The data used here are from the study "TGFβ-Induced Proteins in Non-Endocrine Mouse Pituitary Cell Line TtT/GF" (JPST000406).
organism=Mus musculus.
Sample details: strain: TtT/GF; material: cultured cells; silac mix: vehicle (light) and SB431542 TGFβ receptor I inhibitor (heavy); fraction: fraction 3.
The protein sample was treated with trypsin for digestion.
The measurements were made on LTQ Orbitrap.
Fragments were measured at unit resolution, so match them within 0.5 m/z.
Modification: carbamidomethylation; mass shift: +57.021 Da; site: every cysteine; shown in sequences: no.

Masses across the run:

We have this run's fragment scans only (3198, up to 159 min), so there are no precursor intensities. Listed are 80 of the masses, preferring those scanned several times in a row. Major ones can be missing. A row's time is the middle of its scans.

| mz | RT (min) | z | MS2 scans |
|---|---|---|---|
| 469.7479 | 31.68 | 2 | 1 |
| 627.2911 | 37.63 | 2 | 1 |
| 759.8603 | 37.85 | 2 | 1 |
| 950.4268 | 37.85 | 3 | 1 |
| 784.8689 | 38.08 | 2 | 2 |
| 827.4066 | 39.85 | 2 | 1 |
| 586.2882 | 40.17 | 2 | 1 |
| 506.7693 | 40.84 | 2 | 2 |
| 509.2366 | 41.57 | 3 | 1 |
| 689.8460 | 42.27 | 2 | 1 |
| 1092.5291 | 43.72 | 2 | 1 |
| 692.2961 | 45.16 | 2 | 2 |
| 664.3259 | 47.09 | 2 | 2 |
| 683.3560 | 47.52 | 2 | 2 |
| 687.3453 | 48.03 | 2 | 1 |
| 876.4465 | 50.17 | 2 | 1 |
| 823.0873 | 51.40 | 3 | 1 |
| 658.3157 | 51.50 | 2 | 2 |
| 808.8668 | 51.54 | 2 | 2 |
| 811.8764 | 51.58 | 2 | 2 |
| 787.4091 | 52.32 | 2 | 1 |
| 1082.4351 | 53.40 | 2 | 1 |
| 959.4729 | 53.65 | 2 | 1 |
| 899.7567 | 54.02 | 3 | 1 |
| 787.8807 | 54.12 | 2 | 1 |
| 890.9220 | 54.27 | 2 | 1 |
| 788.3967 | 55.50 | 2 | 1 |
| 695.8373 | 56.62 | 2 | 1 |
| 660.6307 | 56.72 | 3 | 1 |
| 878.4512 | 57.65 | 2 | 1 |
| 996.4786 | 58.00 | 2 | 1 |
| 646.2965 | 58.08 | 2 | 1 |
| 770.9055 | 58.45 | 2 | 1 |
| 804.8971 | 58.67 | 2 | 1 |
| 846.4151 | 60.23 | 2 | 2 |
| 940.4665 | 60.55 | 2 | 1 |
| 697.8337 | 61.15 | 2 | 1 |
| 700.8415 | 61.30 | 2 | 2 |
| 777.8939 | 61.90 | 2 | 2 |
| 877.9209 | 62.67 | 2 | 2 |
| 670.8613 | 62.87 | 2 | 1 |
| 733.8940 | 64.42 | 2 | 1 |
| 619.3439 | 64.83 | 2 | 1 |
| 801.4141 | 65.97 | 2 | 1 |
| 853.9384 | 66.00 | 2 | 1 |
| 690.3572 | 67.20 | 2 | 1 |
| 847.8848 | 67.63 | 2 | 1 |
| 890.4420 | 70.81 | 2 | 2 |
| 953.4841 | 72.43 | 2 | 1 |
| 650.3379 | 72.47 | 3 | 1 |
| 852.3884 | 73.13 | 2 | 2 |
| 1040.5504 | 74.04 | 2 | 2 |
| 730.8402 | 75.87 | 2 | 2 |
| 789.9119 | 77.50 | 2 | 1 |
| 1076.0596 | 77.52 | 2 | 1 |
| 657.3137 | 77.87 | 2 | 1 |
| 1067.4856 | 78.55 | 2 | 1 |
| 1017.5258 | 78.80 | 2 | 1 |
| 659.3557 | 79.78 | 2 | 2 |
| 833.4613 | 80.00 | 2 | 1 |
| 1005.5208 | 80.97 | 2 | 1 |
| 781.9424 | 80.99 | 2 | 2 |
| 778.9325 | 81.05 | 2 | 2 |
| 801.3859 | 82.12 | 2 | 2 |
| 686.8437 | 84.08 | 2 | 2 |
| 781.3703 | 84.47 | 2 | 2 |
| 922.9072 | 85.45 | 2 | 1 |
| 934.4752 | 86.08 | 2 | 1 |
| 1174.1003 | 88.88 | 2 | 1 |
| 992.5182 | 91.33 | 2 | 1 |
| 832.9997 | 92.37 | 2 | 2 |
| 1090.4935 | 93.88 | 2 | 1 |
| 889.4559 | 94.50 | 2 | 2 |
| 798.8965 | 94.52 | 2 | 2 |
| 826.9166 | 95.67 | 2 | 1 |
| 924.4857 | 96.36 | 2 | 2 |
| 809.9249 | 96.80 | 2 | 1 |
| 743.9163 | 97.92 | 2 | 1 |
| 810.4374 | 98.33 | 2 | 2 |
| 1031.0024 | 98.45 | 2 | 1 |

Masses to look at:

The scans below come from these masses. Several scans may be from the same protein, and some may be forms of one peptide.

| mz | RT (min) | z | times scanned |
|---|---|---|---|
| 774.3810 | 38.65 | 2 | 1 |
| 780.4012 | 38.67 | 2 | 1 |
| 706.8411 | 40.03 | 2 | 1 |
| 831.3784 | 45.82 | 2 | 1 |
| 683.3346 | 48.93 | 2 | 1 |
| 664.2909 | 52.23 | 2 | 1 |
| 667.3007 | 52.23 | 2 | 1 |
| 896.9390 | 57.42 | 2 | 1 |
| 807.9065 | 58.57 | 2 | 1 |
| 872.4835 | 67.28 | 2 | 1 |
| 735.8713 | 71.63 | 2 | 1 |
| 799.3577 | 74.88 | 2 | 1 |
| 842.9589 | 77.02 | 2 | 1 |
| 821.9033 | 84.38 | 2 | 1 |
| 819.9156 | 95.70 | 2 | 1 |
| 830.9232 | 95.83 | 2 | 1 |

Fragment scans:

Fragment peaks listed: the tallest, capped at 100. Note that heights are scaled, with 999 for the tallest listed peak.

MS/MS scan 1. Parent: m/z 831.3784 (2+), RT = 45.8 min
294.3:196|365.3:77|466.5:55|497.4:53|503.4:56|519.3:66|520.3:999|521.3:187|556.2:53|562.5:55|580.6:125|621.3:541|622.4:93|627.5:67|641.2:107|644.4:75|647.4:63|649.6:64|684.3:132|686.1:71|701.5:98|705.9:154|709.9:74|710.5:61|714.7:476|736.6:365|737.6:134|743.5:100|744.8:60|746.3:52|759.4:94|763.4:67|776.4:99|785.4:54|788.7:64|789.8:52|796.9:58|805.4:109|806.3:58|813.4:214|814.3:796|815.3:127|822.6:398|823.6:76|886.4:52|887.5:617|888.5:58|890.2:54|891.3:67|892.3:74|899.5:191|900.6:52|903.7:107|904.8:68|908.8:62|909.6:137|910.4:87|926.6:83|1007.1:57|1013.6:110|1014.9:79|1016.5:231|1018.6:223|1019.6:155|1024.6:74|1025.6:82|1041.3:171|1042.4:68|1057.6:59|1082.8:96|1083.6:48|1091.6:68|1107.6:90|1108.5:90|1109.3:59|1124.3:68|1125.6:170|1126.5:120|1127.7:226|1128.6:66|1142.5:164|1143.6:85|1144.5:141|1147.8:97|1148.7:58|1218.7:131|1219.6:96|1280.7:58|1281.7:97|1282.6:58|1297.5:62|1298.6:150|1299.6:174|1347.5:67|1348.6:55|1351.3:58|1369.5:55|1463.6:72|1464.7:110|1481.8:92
Putative IDs:
  SFEGNNNYDTPELR(+6) (99%)
From: Neuropilin-1 (Nrp1, P97333)
Annotation: 294.3 (y2), 520.3 (y4), 621.3 (y5), 736.6 (y6), 899.5 (y7), 1013.6 (y8), 1127.7 (y9), 1298.6 (y11), 714.7 (y12++), 763.4 (b7), 1041.3 (b9), 1142.5 (b10), 1481.8 (b13), 503.4 (y4-NH3), 1280.7 (y11-H2O), 746.3 (b7-NH3), 1463.6 (b13-H2O), 1464.7 (b13-NH3), 822.6 (p-H2O++), 521.3 (y4 M+1), 622.4 (y5 M+1), 737.6 (y6 M+1), 900.6 (y7 M+1), 1042.4 (b9 M+1), 1128.6 (y9 M+1), 1143.6 (b10 M+1)

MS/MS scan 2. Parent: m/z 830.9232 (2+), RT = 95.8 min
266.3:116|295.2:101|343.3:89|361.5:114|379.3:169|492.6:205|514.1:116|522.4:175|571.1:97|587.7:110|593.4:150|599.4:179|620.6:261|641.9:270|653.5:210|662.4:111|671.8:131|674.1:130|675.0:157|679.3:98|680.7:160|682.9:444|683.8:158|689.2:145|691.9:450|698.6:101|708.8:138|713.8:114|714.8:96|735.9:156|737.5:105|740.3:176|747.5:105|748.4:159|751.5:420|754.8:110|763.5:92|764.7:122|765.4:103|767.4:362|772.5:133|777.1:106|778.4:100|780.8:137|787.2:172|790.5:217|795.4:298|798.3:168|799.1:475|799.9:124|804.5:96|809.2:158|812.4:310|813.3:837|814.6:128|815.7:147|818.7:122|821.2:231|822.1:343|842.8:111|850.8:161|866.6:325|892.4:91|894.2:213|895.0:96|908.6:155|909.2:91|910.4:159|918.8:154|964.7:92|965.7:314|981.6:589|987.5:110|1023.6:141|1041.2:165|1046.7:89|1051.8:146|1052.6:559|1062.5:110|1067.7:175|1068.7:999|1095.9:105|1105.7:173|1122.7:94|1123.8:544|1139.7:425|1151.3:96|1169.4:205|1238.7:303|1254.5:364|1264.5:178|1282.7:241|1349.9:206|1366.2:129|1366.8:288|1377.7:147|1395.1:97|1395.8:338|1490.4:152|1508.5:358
Putative IDs:
  FMQDASDVM(ox)QLLLK(+6) (98%)
From: Importin-5 (Ipo5, Q8BKC5)
Annotation: 266.3 (y2), 379.3 (y3), 492.6 (y4), 620.6 (y5), 767.4 (y6), 866.6 (y7), 981.6 (y8), 1068.7 (y9), 1139.7 (y10), 1254.5 (y11), 691.9 (y12++), 522.4 (b4), 593.4 (b5), 795.4 (b7), 1169.4 (b10), 1282.7 (b11), 1395.8 (b12), 662.4 (b6-H2O), 778.4 (b7-NH3), 1377.7 (b12-H2O), 822.1 (p-H2O++)

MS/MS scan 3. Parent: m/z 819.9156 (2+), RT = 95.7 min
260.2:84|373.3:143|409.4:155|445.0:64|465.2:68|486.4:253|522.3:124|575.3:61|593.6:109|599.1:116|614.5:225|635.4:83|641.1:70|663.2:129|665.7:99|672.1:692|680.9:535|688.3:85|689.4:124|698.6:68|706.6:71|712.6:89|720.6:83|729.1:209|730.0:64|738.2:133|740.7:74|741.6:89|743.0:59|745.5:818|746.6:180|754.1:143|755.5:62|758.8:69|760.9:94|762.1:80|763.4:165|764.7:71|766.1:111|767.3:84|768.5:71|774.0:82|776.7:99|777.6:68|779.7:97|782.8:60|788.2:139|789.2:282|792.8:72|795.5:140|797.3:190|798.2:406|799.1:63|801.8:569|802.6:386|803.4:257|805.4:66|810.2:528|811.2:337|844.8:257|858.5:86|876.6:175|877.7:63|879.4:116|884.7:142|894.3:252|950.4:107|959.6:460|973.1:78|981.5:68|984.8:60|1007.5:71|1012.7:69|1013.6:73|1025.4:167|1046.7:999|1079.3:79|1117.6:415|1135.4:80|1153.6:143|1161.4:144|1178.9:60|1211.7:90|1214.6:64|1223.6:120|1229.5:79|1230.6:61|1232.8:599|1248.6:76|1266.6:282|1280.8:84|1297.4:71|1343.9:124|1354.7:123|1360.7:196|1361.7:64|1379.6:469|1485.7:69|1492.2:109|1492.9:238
Compared with scan 2, this peptide measures about 22.02 Da lighter. Shared peaks include that scan's b4 and b7. Moved by the same mass: scan 2's y6 to 745.5, y7 to 844.8, y8 to 959.6, y9 to 1046.7, y10 to 1117.6.
Putative IDs:
  FMQDASDVMQLLLK (99%)
From: Importin-5 (Ipo5, Q8BKC5)
Annotation: 260.2 (y2), 373.3 (y3), 486.4 (y4), 614.5 (y5), 745.5 (y6), 844.8 (y7), 959.6 (y8), 1046.7 (y9), 1117.6 (y10), 1232.8 (y11), 1360.7 (y12), 680.9 (y12++), 522.3 (b4), 795.5 (b7), 894.3 (b8), 1025.4 (b9), 1153.6 (b10), 1266.6 (b11), 1379.6 (b12), 1492.9 (b13), 1214.6 (y11-H2O), 672.1 (y12-H2O++), 575.3 (b5-H2O), 663.2 (b6-NH3), 1007.5 (b9-H2O), 1135.4 (b10-H2O), 1248.6 (b11-H2O)

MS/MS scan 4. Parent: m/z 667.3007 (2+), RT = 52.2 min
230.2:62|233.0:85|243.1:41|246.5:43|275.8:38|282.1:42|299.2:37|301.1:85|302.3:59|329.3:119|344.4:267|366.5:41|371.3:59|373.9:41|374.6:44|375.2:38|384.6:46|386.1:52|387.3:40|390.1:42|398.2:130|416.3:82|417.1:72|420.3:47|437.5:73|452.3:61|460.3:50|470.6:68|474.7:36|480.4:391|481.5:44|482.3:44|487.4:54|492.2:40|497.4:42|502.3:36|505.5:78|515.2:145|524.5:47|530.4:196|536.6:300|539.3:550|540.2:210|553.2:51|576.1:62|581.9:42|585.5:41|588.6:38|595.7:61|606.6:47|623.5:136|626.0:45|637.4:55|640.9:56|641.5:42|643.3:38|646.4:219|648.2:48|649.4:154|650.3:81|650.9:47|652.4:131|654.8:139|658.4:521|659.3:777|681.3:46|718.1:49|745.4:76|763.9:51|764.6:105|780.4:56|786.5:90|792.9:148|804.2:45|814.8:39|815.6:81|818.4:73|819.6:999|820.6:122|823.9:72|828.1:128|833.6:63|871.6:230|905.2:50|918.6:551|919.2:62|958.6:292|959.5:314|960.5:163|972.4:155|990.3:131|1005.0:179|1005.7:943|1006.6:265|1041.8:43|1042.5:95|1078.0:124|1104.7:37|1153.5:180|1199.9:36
Putative IDs:
  GGDVSVCEWYR(+6) (99%)
From: Cytochrome c oxidase subunit 6B1 (Cox6b1, P56391)
Annotation: 344.4 (y2), 530.4 (y3), 659.3 (y4), 819.6 (y5), 918.6 (y6), 1005.7 (y7), 1104.7 (y8), 230.2 (b3), 329.3 (b4), 416.3 (b5), 515.2 (b6), 990.3 (b9), 1153.5 (b10), 641.5 (y4-H2O), 398.2 (b5-H2O), 497.4 (b6-H2O), 786.5 (b8-H2O), 972.4 (b9-H2O), 658.4 (p-H2O++), 820.6 (y5 M+1), 1006.6 (y7 M+1)

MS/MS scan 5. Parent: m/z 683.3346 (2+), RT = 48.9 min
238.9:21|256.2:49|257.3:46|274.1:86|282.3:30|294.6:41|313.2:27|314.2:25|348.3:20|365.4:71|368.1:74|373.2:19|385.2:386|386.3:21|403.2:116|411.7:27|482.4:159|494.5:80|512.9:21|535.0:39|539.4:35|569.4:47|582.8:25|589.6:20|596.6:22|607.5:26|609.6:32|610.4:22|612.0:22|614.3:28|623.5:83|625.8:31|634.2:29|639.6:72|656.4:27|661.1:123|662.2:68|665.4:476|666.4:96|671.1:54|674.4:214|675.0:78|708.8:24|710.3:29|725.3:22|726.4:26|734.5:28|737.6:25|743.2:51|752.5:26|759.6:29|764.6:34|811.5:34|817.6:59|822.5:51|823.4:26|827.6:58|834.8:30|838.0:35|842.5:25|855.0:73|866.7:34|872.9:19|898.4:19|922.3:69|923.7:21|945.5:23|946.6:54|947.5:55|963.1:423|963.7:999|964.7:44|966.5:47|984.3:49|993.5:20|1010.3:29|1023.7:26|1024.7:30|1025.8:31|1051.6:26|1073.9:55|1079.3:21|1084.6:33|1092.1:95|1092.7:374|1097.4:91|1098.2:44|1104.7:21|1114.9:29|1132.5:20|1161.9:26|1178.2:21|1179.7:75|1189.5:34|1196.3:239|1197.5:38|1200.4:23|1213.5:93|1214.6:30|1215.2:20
Putative IDs:
  WSEPNEEELVK(+6) (99%)
From: Flap endonuclease 1 (Fen1, P39749)
Annotation: 365.4 (y3), 494.5 (y4), 623.5 (y5), 752.5 (y6), 963.7 (y8), 1092.7 (y9), 1179.7 (y10), 274.1 (b2), 403.2 (b3), 614.3 (b5), 1213.5 (b10), 348.3 (y3-NH3), 734.5 (y6-H2O), 256.2 (b2-H2O), 385.2 (b3-H2O), 725.3 (b6-H2O), 726.4 (b6-NH3), 1097.4 (b9-NH3), 482.4 (b4-H2O or y8++), 674.4 (p-H2O++), 386.3 (b3-H2O M+1), 964.7 (y8 M+1), 1098.2 (b9-NH3 M+1), 1214.6 (b10 M+1)

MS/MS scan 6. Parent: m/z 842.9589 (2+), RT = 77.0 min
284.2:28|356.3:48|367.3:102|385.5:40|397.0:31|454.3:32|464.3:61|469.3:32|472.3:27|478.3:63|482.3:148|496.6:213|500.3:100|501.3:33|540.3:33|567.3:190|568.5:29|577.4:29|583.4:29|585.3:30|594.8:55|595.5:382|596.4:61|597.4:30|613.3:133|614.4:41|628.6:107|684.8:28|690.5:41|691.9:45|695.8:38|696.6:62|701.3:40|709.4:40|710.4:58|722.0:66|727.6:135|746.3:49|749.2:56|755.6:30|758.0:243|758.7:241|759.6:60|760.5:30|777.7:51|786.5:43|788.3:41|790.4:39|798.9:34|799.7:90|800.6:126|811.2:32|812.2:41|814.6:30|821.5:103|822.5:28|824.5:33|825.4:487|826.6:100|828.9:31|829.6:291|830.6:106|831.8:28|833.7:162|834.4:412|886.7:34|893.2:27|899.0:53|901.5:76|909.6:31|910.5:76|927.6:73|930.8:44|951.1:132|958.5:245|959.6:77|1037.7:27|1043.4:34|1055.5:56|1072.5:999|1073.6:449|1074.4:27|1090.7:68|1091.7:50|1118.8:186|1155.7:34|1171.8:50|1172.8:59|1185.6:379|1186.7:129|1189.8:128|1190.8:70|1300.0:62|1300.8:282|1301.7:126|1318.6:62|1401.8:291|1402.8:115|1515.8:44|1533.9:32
Putative IDs:
  LGLTDINEAYVETLK(+6) (99%)
From: Cysteine protease ATG4B (Atg4b, Q8BGE6)
Annotation: 496.6 (y4), 595.5 (y5), 758.7 (y6), 829.6 (y7), 958.5 (y8), 1072.5 (y9), 1185.6 (y10), 1300.8 (y11), 1401.8 (y12), 758.0 (y13++), 284.2 (b3), 385.5 (b4), 500.3 (b5), 613.3 (b6), 727.6 (b7), 927.6 (b9), 1090.7 (b10), 1189.8 (b11), 1318.6 (b12), 478.3 (y4-H2O), 577.4 (y5-H2O), 1055.5 (y9-NH3), 482.3 (b5-H2O), 710.4 (b7-NH3), 909.6 (b9-H2O), 910.5 (b9-NH3), 1171.8 (b11-H2O), 1515.8 (b14-NH3), 472.3 (a5), 585.3 (a6), 367.3 (y3 or b4-H2O), 834.4 (p-H2O++), 501.3 (b5 M+1), 596.4 (y5 M+1), 614.4 (b6 M+1), 759.6 (y6 M+1), 830.6 (y7 M+1), 959.6 (y8 M+1), 1073.6 (y9 M+1), 1091.7 (b10 M+1), 1186.7 (y10 M+1), 1190.8 (b11 M+1)

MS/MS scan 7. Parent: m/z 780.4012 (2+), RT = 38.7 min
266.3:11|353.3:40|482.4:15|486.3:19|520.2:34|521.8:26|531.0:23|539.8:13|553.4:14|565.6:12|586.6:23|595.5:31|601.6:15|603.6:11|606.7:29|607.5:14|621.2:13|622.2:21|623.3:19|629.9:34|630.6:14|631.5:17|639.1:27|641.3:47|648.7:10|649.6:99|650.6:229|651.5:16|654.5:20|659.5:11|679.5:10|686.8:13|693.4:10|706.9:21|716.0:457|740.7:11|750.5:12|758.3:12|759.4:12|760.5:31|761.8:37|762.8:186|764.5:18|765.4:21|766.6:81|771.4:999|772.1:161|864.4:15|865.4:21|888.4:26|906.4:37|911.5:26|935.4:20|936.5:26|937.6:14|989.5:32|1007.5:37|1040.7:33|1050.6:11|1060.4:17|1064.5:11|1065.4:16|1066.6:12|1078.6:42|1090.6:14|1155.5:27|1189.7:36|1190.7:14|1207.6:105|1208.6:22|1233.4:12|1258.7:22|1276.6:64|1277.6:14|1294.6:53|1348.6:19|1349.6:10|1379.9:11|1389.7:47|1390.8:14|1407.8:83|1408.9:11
Putative IDs:
  ELR(+6)DEEQTAESIK(+6) (99%)
From: DNA replication licensing factor MCM6 (Mcm6, P97311)
Annotation: 353.3 (y3), 911.5 (y8), 1040.7 (y9), 1155.5 (y10), 716.0 (y12++), 520.2 (b4), 649.6 (b5), 906.4 (b7), 1007.5 (b8), 1078.6 (b9), 1207.6 (b10), 1294.6 (b11), 1407.8 (b12), 765.4 (y7-NH3), 650.6 (y11-H2O++), 760.5 (b6-H2O), 888.4 (b7-H2O), 989.5 (b8-H2O), 1189.7 (b10-H2O), 1276.6 (b11-H2O), 1389.7 (b12-H2O), 771.4 (p-H2O++), 1208.6 (b10 M+1), 1408.9 (b12 M+1)

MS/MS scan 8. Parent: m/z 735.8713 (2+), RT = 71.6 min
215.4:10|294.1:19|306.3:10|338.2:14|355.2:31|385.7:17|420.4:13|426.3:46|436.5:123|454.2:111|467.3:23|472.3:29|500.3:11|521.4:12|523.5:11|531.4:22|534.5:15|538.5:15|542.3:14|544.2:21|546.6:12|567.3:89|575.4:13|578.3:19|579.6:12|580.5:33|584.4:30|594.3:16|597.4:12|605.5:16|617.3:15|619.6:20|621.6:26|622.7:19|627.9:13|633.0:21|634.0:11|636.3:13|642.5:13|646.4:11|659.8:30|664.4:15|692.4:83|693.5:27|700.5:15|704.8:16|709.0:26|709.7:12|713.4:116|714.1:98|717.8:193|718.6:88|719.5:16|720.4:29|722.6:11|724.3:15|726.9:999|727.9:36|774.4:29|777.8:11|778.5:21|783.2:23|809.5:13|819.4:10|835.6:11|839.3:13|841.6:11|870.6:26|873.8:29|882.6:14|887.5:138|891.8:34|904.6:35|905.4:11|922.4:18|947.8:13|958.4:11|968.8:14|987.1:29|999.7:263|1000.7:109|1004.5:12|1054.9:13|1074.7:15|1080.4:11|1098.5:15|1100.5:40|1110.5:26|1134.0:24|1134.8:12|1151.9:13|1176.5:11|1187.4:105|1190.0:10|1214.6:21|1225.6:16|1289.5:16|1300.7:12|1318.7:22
Putative IDs:
  QQDVLCFLEANK(+6) (99%)
From: Adapter Sh3bgrl (Sh3bgrl, Q9JJU8)
Annotation: 467.3 (y4), 580.5 (y5), 887.5 (y7), 1214.6 (y10), 584.4 (b5), 891.8 (b7), 1318.7 (b11), 870.6 (y7-NH3), 355.2 (b3-NH3), 454.2 (b4-NH3), 567.3 (b5-NH3), 726.9 (p-H2O++)

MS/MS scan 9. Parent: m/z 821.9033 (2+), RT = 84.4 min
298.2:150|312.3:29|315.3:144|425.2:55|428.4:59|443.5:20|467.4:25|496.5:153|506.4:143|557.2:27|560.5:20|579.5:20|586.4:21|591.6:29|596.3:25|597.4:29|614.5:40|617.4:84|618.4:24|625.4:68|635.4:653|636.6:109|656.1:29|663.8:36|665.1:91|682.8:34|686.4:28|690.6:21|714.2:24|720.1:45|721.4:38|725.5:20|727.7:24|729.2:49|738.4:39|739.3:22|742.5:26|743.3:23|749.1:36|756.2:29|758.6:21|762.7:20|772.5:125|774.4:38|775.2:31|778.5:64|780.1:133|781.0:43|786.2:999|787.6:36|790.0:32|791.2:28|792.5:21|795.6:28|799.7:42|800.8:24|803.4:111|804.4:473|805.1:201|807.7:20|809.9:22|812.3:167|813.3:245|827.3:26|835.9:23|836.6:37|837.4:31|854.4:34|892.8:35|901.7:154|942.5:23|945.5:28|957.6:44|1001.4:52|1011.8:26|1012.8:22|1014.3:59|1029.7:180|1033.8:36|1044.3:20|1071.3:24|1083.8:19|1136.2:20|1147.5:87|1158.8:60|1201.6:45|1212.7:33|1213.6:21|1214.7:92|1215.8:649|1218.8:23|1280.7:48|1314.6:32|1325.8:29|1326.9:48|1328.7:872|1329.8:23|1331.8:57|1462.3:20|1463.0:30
Putative IDs:
  WQIGEQEFEALMR(+6) (99%)
From: Alpha-adducin (Add1, Q9QYC0)
Annotation: 312.3 (y2), 425.2 (y3), 496.5 (y4), 625.4 (y5), 772.5 (y6), 901.7 (y7), 1029.7 (y8), 1158.8 (y9), 1215.8 (y10), 1328.7 (y11), 665.1 (y11++), 315.3 (b2), 428.4 (b3), 614.5 (b5), 742.5 (b6), 1147.5 (b9), 1218.8 (b10), 1331.8 (b11), 506.4 (y8-H2O++), 298.2 (b2-NH3), 467.4 (b4-H2O), 596.3 (b5-H2O), 597.4 (b5-NH3), 725.5 (b6-NH3), 854.4 (b7-NH3), 1201.6 (b10-NH3), 586.4 (a5), 813.3 (p-H2O++), 1329.8 (y11 M+1)

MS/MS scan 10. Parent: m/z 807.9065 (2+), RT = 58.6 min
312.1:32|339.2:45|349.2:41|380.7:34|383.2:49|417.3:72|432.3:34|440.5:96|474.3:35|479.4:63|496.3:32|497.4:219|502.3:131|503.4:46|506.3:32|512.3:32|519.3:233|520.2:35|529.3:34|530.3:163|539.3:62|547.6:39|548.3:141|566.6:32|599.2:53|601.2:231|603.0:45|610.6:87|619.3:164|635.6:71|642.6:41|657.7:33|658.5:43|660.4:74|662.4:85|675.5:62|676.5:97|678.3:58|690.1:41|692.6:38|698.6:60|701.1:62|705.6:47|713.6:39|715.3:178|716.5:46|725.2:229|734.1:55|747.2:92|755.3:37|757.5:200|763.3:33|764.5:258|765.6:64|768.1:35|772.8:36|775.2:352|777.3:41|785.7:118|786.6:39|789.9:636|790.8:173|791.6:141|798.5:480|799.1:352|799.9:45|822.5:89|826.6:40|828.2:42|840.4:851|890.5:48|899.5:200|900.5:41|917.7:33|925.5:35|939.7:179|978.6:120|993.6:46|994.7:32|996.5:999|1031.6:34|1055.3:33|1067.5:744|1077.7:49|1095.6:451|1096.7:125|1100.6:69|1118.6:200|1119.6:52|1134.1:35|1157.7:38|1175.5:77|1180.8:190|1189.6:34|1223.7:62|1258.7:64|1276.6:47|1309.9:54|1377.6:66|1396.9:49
Putative IDs:
  FASEIAGVDDLGTTGR(+6) (99%)
From: NADH-ubiquinone oxidoreductase 75 kDa subunit, mitochondrial (Ndufs1, Q91VD9)
Annotation: 339.2 (y3), 440.5 (y4), 497.4 (y5), 610.6 (y6), 725.2 (y7), 840.4 (y8), 939.7 (y9), 996.5 (y10), 1067.5 (y11), 1180.8 (y12), 548.3 (b5), 619.3 (b6), 676.5 (b7), 775.2 (b8), 890.5 (b9), 1118.6 (b11), 1175.5 (b12), 1276.6 (b13), 1377.6 (b14), 822.5 (y8-H2O), 978.6 (y10-H2O), 417.3 (b4-H2O), 530.3 (b5-H2O), 601.2 (b6-H2O), 757.5 (b8-H2O), 1100.6 (b11-H2O), 1258.7 (b13-H2O), 798.5 (p-H2O++), 1119.6 (b11 M+1)

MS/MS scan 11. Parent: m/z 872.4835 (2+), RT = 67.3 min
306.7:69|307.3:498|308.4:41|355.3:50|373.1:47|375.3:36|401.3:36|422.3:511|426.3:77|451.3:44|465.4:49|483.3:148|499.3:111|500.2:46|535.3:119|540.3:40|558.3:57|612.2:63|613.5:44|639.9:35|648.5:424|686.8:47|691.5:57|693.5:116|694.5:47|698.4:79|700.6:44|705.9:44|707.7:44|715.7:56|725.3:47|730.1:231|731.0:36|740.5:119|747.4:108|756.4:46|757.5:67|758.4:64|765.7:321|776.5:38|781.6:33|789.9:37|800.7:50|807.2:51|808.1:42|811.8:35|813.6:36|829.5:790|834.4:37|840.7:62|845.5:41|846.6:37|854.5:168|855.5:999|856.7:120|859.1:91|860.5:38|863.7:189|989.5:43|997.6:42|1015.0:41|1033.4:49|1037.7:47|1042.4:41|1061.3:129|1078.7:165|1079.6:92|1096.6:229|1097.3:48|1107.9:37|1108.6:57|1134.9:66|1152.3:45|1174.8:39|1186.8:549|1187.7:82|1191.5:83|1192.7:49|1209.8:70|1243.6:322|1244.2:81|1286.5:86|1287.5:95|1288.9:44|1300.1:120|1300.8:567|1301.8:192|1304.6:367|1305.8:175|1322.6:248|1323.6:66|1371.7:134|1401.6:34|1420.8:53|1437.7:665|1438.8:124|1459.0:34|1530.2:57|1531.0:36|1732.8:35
Putative IDs:
  TLASAGGPDNLVLLDPGK(+6) (99%)
From: Alpha-adducin (Add1, Q9QYC0)
Annotation: 307.3 (y3), 422.3 (y4), 535.3 (y5), 648.5 (y6), 747.4 (y7), 860.5 (y8), 1186.8 (y11), 1243.6 (y12), 1300.8 (y13), 1371.7 (y14), 1459.0 (y15), 730.1 (y15++), 765.7 (y16++), 373.1 (b4), 558.3 (b7), 997.6 (b11), 1096.6 (b12), 1209.8 (b13), 1322.6 (b14), 1437.7 (b15), 355.3 (b4-H2O), 426.3 (b5-H2O), 483.3 (b6-H2O), 540.3 (b7-H2O), 1078.7 (b12-H2O), 1191.5 (b13-H2O), 1304.6 (b14-H2O), 1420.8 (b15-NH3), 863.7 (p-H2O++), 1187.7 (y11 M+1), 1301.8 (y13 M+1), 1323.6 (b14 M+1), 1438.8 (b15 M+1)

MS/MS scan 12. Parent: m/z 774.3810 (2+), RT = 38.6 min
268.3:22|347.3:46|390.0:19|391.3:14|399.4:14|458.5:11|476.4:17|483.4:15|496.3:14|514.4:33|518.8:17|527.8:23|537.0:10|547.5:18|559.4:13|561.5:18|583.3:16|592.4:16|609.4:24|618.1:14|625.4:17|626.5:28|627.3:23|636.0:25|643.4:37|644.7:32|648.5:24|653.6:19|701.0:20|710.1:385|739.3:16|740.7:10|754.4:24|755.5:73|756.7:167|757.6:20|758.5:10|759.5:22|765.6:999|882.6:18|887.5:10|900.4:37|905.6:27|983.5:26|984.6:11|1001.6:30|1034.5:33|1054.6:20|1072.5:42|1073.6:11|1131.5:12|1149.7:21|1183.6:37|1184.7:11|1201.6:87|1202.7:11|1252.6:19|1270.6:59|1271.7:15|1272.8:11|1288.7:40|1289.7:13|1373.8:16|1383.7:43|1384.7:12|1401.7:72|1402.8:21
Putative IDs:
  ELRDEEQTAESIK (99%)
From: DNA replication licensing factor MCM6 (Mcm6, P97311)
Annotation: 347.3 (y3), 648.5 (y6), 905.6 (y8), 1034.5 (y9), 1149.7 (y10), 710.1 (y12++), 514.4 (b4), 643.4 (b5), 900.4 (b7), 1001.6 (b8), 1072.5 (b9), 1201.6 (b10), 759.5 (y7-NH3), 626.5 (b5-NH3), 754.4 (b6-H2O), 755.5 (b6-NH3), 983.5 (b8-H2O), 1183.6 (b10-H2O), 1270.6 (b11-H2O), 1383.7 (b12-H2O), 765.6 (p-H2O++), 1073.6 (b9 M+1), 1202.7 (b10 M+1)

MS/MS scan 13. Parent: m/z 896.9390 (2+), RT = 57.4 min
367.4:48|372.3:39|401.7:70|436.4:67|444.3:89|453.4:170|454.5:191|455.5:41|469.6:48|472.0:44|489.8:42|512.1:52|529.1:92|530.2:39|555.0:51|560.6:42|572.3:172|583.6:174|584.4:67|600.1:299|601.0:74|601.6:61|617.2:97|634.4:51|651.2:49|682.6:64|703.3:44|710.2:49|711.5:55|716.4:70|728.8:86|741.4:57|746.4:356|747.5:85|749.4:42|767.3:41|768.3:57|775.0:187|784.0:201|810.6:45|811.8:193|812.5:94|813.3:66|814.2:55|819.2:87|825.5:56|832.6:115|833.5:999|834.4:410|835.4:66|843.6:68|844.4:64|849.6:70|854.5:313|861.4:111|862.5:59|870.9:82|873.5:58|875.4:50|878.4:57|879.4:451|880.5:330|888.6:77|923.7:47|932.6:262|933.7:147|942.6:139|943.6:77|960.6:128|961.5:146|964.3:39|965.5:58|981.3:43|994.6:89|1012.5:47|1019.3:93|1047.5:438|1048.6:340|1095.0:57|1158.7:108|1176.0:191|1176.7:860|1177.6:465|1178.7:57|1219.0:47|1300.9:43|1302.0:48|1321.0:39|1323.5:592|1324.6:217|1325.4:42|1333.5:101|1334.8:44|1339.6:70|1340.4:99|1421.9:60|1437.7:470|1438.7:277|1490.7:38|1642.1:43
Putative IDs:
  VGAQNFEDVSYESTLK(+6) (99%)
From: Thimet oligopeptidase (Thop1, Q8C1A5)
Annotation: 367.4 (y3), 454.5 (y4), 583.6 (y5), 833.5 (y7), 932.6 (y8), 1176.7 (y10), 1323.5 (y11), 1437.7 (y12), 819.2 (y14++), 617.2 (b6), 861.4 (b8), 960.6 (b9), 1339.6 (b12), 436.4 (y4-H2O), 1158.7 (y10-H2O), 453.4 (b5-NH3), 942.6 (b9-H2O), 746.4 (b7 or y6), 1047.5 (y9 or b10), 455.5 (y4 M+1), 834.4 (y7 M+1), 862.5 (b8 M+1), 933.7 (y8 M+1), 943.6 (b9-H2O M+1), 1177.6 (y10 M+1), 1324.6 (y11 M+1), 1438.7 (y12 M+1)

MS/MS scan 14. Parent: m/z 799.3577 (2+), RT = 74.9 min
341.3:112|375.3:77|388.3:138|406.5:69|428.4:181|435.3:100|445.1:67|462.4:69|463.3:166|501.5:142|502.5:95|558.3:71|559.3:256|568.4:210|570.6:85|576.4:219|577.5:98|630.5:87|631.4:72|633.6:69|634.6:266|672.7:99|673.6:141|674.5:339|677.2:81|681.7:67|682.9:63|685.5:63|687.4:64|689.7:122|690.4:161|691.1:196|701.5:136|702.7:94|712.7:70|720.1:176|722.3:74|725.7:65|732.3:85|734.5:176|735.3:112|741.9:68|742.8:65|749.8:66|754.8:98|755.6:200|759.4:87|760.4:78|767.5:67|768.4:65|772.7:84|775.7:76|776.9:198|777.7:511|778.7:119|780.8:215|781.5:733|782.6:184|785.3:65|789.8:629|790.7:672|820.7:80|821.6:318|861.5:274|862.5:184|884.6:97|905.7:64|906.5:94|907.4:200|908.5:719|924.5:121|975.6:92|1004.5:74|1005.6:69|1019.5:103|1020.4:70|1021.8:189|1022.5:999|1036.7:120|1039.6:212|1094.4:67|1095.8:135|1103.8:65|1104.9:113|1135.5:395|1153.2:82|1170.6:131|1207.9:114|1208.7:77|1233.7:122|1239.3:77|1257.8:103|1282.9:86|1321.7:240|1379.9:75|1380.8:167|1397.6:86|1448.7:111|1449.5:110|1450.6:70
Putative IDs:
  ISDFLNSFDMSCR(+6) (99%)
From: Protein BRICK1 (Brk1, Q91VR8)
Annotation: 341.3 (y2), 428.4 (y3), 559.3 (y4), 674.5 (y5), 821.6 (y6), 908.5 (y7), 1022.5 (y8), 1135.5 (y9), 568.4 (y9++), 1282.9 (y10), 1397.6 (y11), 463.3 (b4), 576.4 (b5), 690.4 (b6), 777.7 (b7), 924.5 (b8), 1039.6 (b9), 1170.6 (b10), 1257.8 (b11), 1004.5 (y8-H2O), 558.3 (b5-H2O), 906.5 (b8-H2O), 435.3 (a4), 790.7 (p-H2O++), 577.5 (b5 M+1), 778.7 (b7 M+1)

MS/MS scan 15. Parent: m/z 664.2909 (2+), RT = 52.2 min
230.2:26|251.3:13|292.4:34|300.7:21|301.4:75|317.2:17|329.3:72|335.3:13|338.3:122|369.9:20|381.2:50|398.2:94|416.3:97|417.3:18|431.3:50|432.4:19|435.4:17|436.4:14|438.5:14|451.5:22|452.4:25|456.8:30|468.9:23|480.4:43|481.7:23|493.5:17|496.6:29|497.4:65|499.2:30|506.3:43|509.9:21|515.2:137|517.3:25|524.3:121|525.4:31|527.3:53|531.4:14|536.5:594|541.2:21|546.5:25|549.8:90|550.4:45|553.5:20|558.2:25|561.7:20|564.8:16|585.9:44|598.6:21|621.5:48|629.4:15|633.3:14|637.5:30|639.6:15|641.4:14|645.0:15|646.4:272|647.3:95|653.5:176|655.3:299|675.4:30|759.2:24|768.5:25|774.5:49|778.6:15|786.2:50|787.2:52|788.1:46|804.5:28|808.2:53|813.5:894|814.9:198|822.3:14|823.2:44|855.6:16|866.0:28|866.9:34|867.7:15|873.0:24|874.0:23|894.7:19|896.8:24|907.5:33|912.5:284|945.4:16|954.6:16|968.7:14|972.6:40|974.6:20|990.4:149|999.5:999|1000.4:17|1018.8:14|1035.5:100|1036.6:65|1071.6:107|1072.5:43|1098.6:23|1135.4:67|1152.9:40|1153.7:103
Relative to scan 4, the neutral mass is about 6.02 Da lighter. Recurring here: scan 4's b3, b4, b5, b6, b9 and b10. Moved by the same mass: that scan's y2 to 338.3, y3 to 524.3, y4 to 653.5, y5 to 813.5, y6 to 912.5.
Putative IDs:
  GGDVSVCEWYR (99%)
From: Cytochrome c oxidase subunit 6B1 (Cox6b1, P56391)
Annotation: 338.3 (y2), 524.3 (y3), 653.5 (y4), 813.5 (y5), 912.5 (y6), 999.5 (y7), 1098.6 (y8), 549.8 (y8++), 230.2 (b3), 329.3 (b4), 416.3 (b5), 515.2 (b6), 675.4 (b7), 804.5 (b8), 990.4 (b9), 1153.7 (b10), 506.3 (y3-H2O), 398.2 (b5-H2O), 497.4 (b6-H2O), 972.6 (b9-H2O), 301.4 (a4), 655.3 (p-H2O++), 417.3 (b5 M+1), 525.4 (y3 M+1), 1000.4 (y7 M+1)

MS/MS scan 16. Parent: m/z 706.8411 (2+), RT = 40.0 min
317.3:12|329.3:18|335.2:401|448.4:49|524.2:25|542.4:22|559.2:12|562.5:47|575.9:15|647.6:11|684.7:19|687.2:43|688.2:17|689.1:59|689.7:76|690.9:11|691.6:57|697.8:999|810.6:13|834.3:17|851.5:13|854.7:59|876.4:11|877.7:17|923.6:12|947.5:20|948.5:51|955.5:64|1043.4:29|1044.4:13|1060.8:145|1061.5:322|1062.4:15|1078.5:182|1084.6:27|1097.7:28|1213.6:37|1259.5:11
Putative IDs:
  QAEETYENIPGR(+6) (99%)
From: Importin-5 (Ipo5, Q8BKC5)
Annotation: 335.2 (y3), 448.4 (y4), 562.5 (y5), 691.6 (y6), 854.7 (y7), 955.5 (y8), 1084.6 (y9), 1213.6 (y10), 1078.5 (b9), 542.4 (b5-NH3), 948.5 (b8-NH3), 1060.8 (b9-H2O), 1061.5 (b9-NH3), 697.8 (p-H2O++), 1062.4 (b9-NH3 M+1)

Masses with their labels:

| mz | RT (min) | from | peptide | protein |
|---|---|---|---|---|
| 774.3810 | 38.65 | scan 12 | ELRDEEQTAESIK | Mcm6 |
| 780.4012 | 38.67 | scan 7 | ELR(+6)DEEQTAESIK(+6) | Mcm6 |
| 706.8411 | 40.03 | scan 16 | QAEETYENIPGR(+6) | Ipo5 |
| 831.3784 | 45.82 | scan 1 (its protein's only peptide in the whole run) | SFEGNNNYDTPELR(+6) | Nrp1 (rests on one peptide) |
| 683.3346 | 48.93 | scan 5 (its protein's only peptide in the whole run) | WSEPNEEELVK(+6) | Fen1 (rests on one peptide) |
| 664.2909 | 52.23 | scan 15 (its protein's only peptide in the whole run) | GGDVSVCEWYR | Cox6b1 (rests on one peptide) |
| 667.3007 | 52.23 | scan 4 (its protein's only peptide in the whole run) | GGDVSVCEWYR(+6) | Cox6b1 (rests on one peptide) |
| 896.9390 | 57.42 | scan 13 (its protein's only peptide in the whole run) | VGAQNFEDVSYESTLK(+6) | Thop1 (rests on one peptide) |
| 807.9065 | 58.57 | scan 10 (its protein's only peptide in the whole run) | FASEIAGVDDLGTTGR(+6) | Ndufs1 (rests on one peptide) |
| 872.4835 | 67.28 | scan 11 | TLASAGGPDNLVLLDPGK(+6) | Add1 |
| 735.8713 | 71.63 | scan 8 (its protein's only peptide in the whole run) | QQDVLCFLEANK(+6) | Sh3bgrl (rests on one peptide) |
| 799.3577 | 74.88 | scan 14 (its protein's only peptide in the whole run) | ISDFLNSFDMSCR(+6) | Brk1 (rests on one peptide) |
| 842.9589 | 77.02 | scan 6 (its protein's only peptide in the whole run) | LGLTDINEAYVETLK(+6) | Atg4b (rests on one peptide) |
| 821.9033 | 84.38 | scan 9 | WQIGEQEFEALMR(+6) | Add1 |
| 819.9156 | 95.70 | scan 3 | FMQDASDVMQLLLK | Ipo5 |
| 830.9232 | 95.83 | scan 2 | FMQDASDVM(ox)QLLLK(+6) | Ipo5 |

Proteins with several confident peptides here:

- Scans 2, 3 and 16: 2 peptides of Importin-5 (Ipo5, Q8BKC5). These scans cover residues 28-39 and 573-586 of its 1097 residues.
- Scans 9 and 11: 2 peptides of Alpha-adducin (Add1, Q9QYC0). These scans cover residues 331-348 and 370-382 of its 735 residues.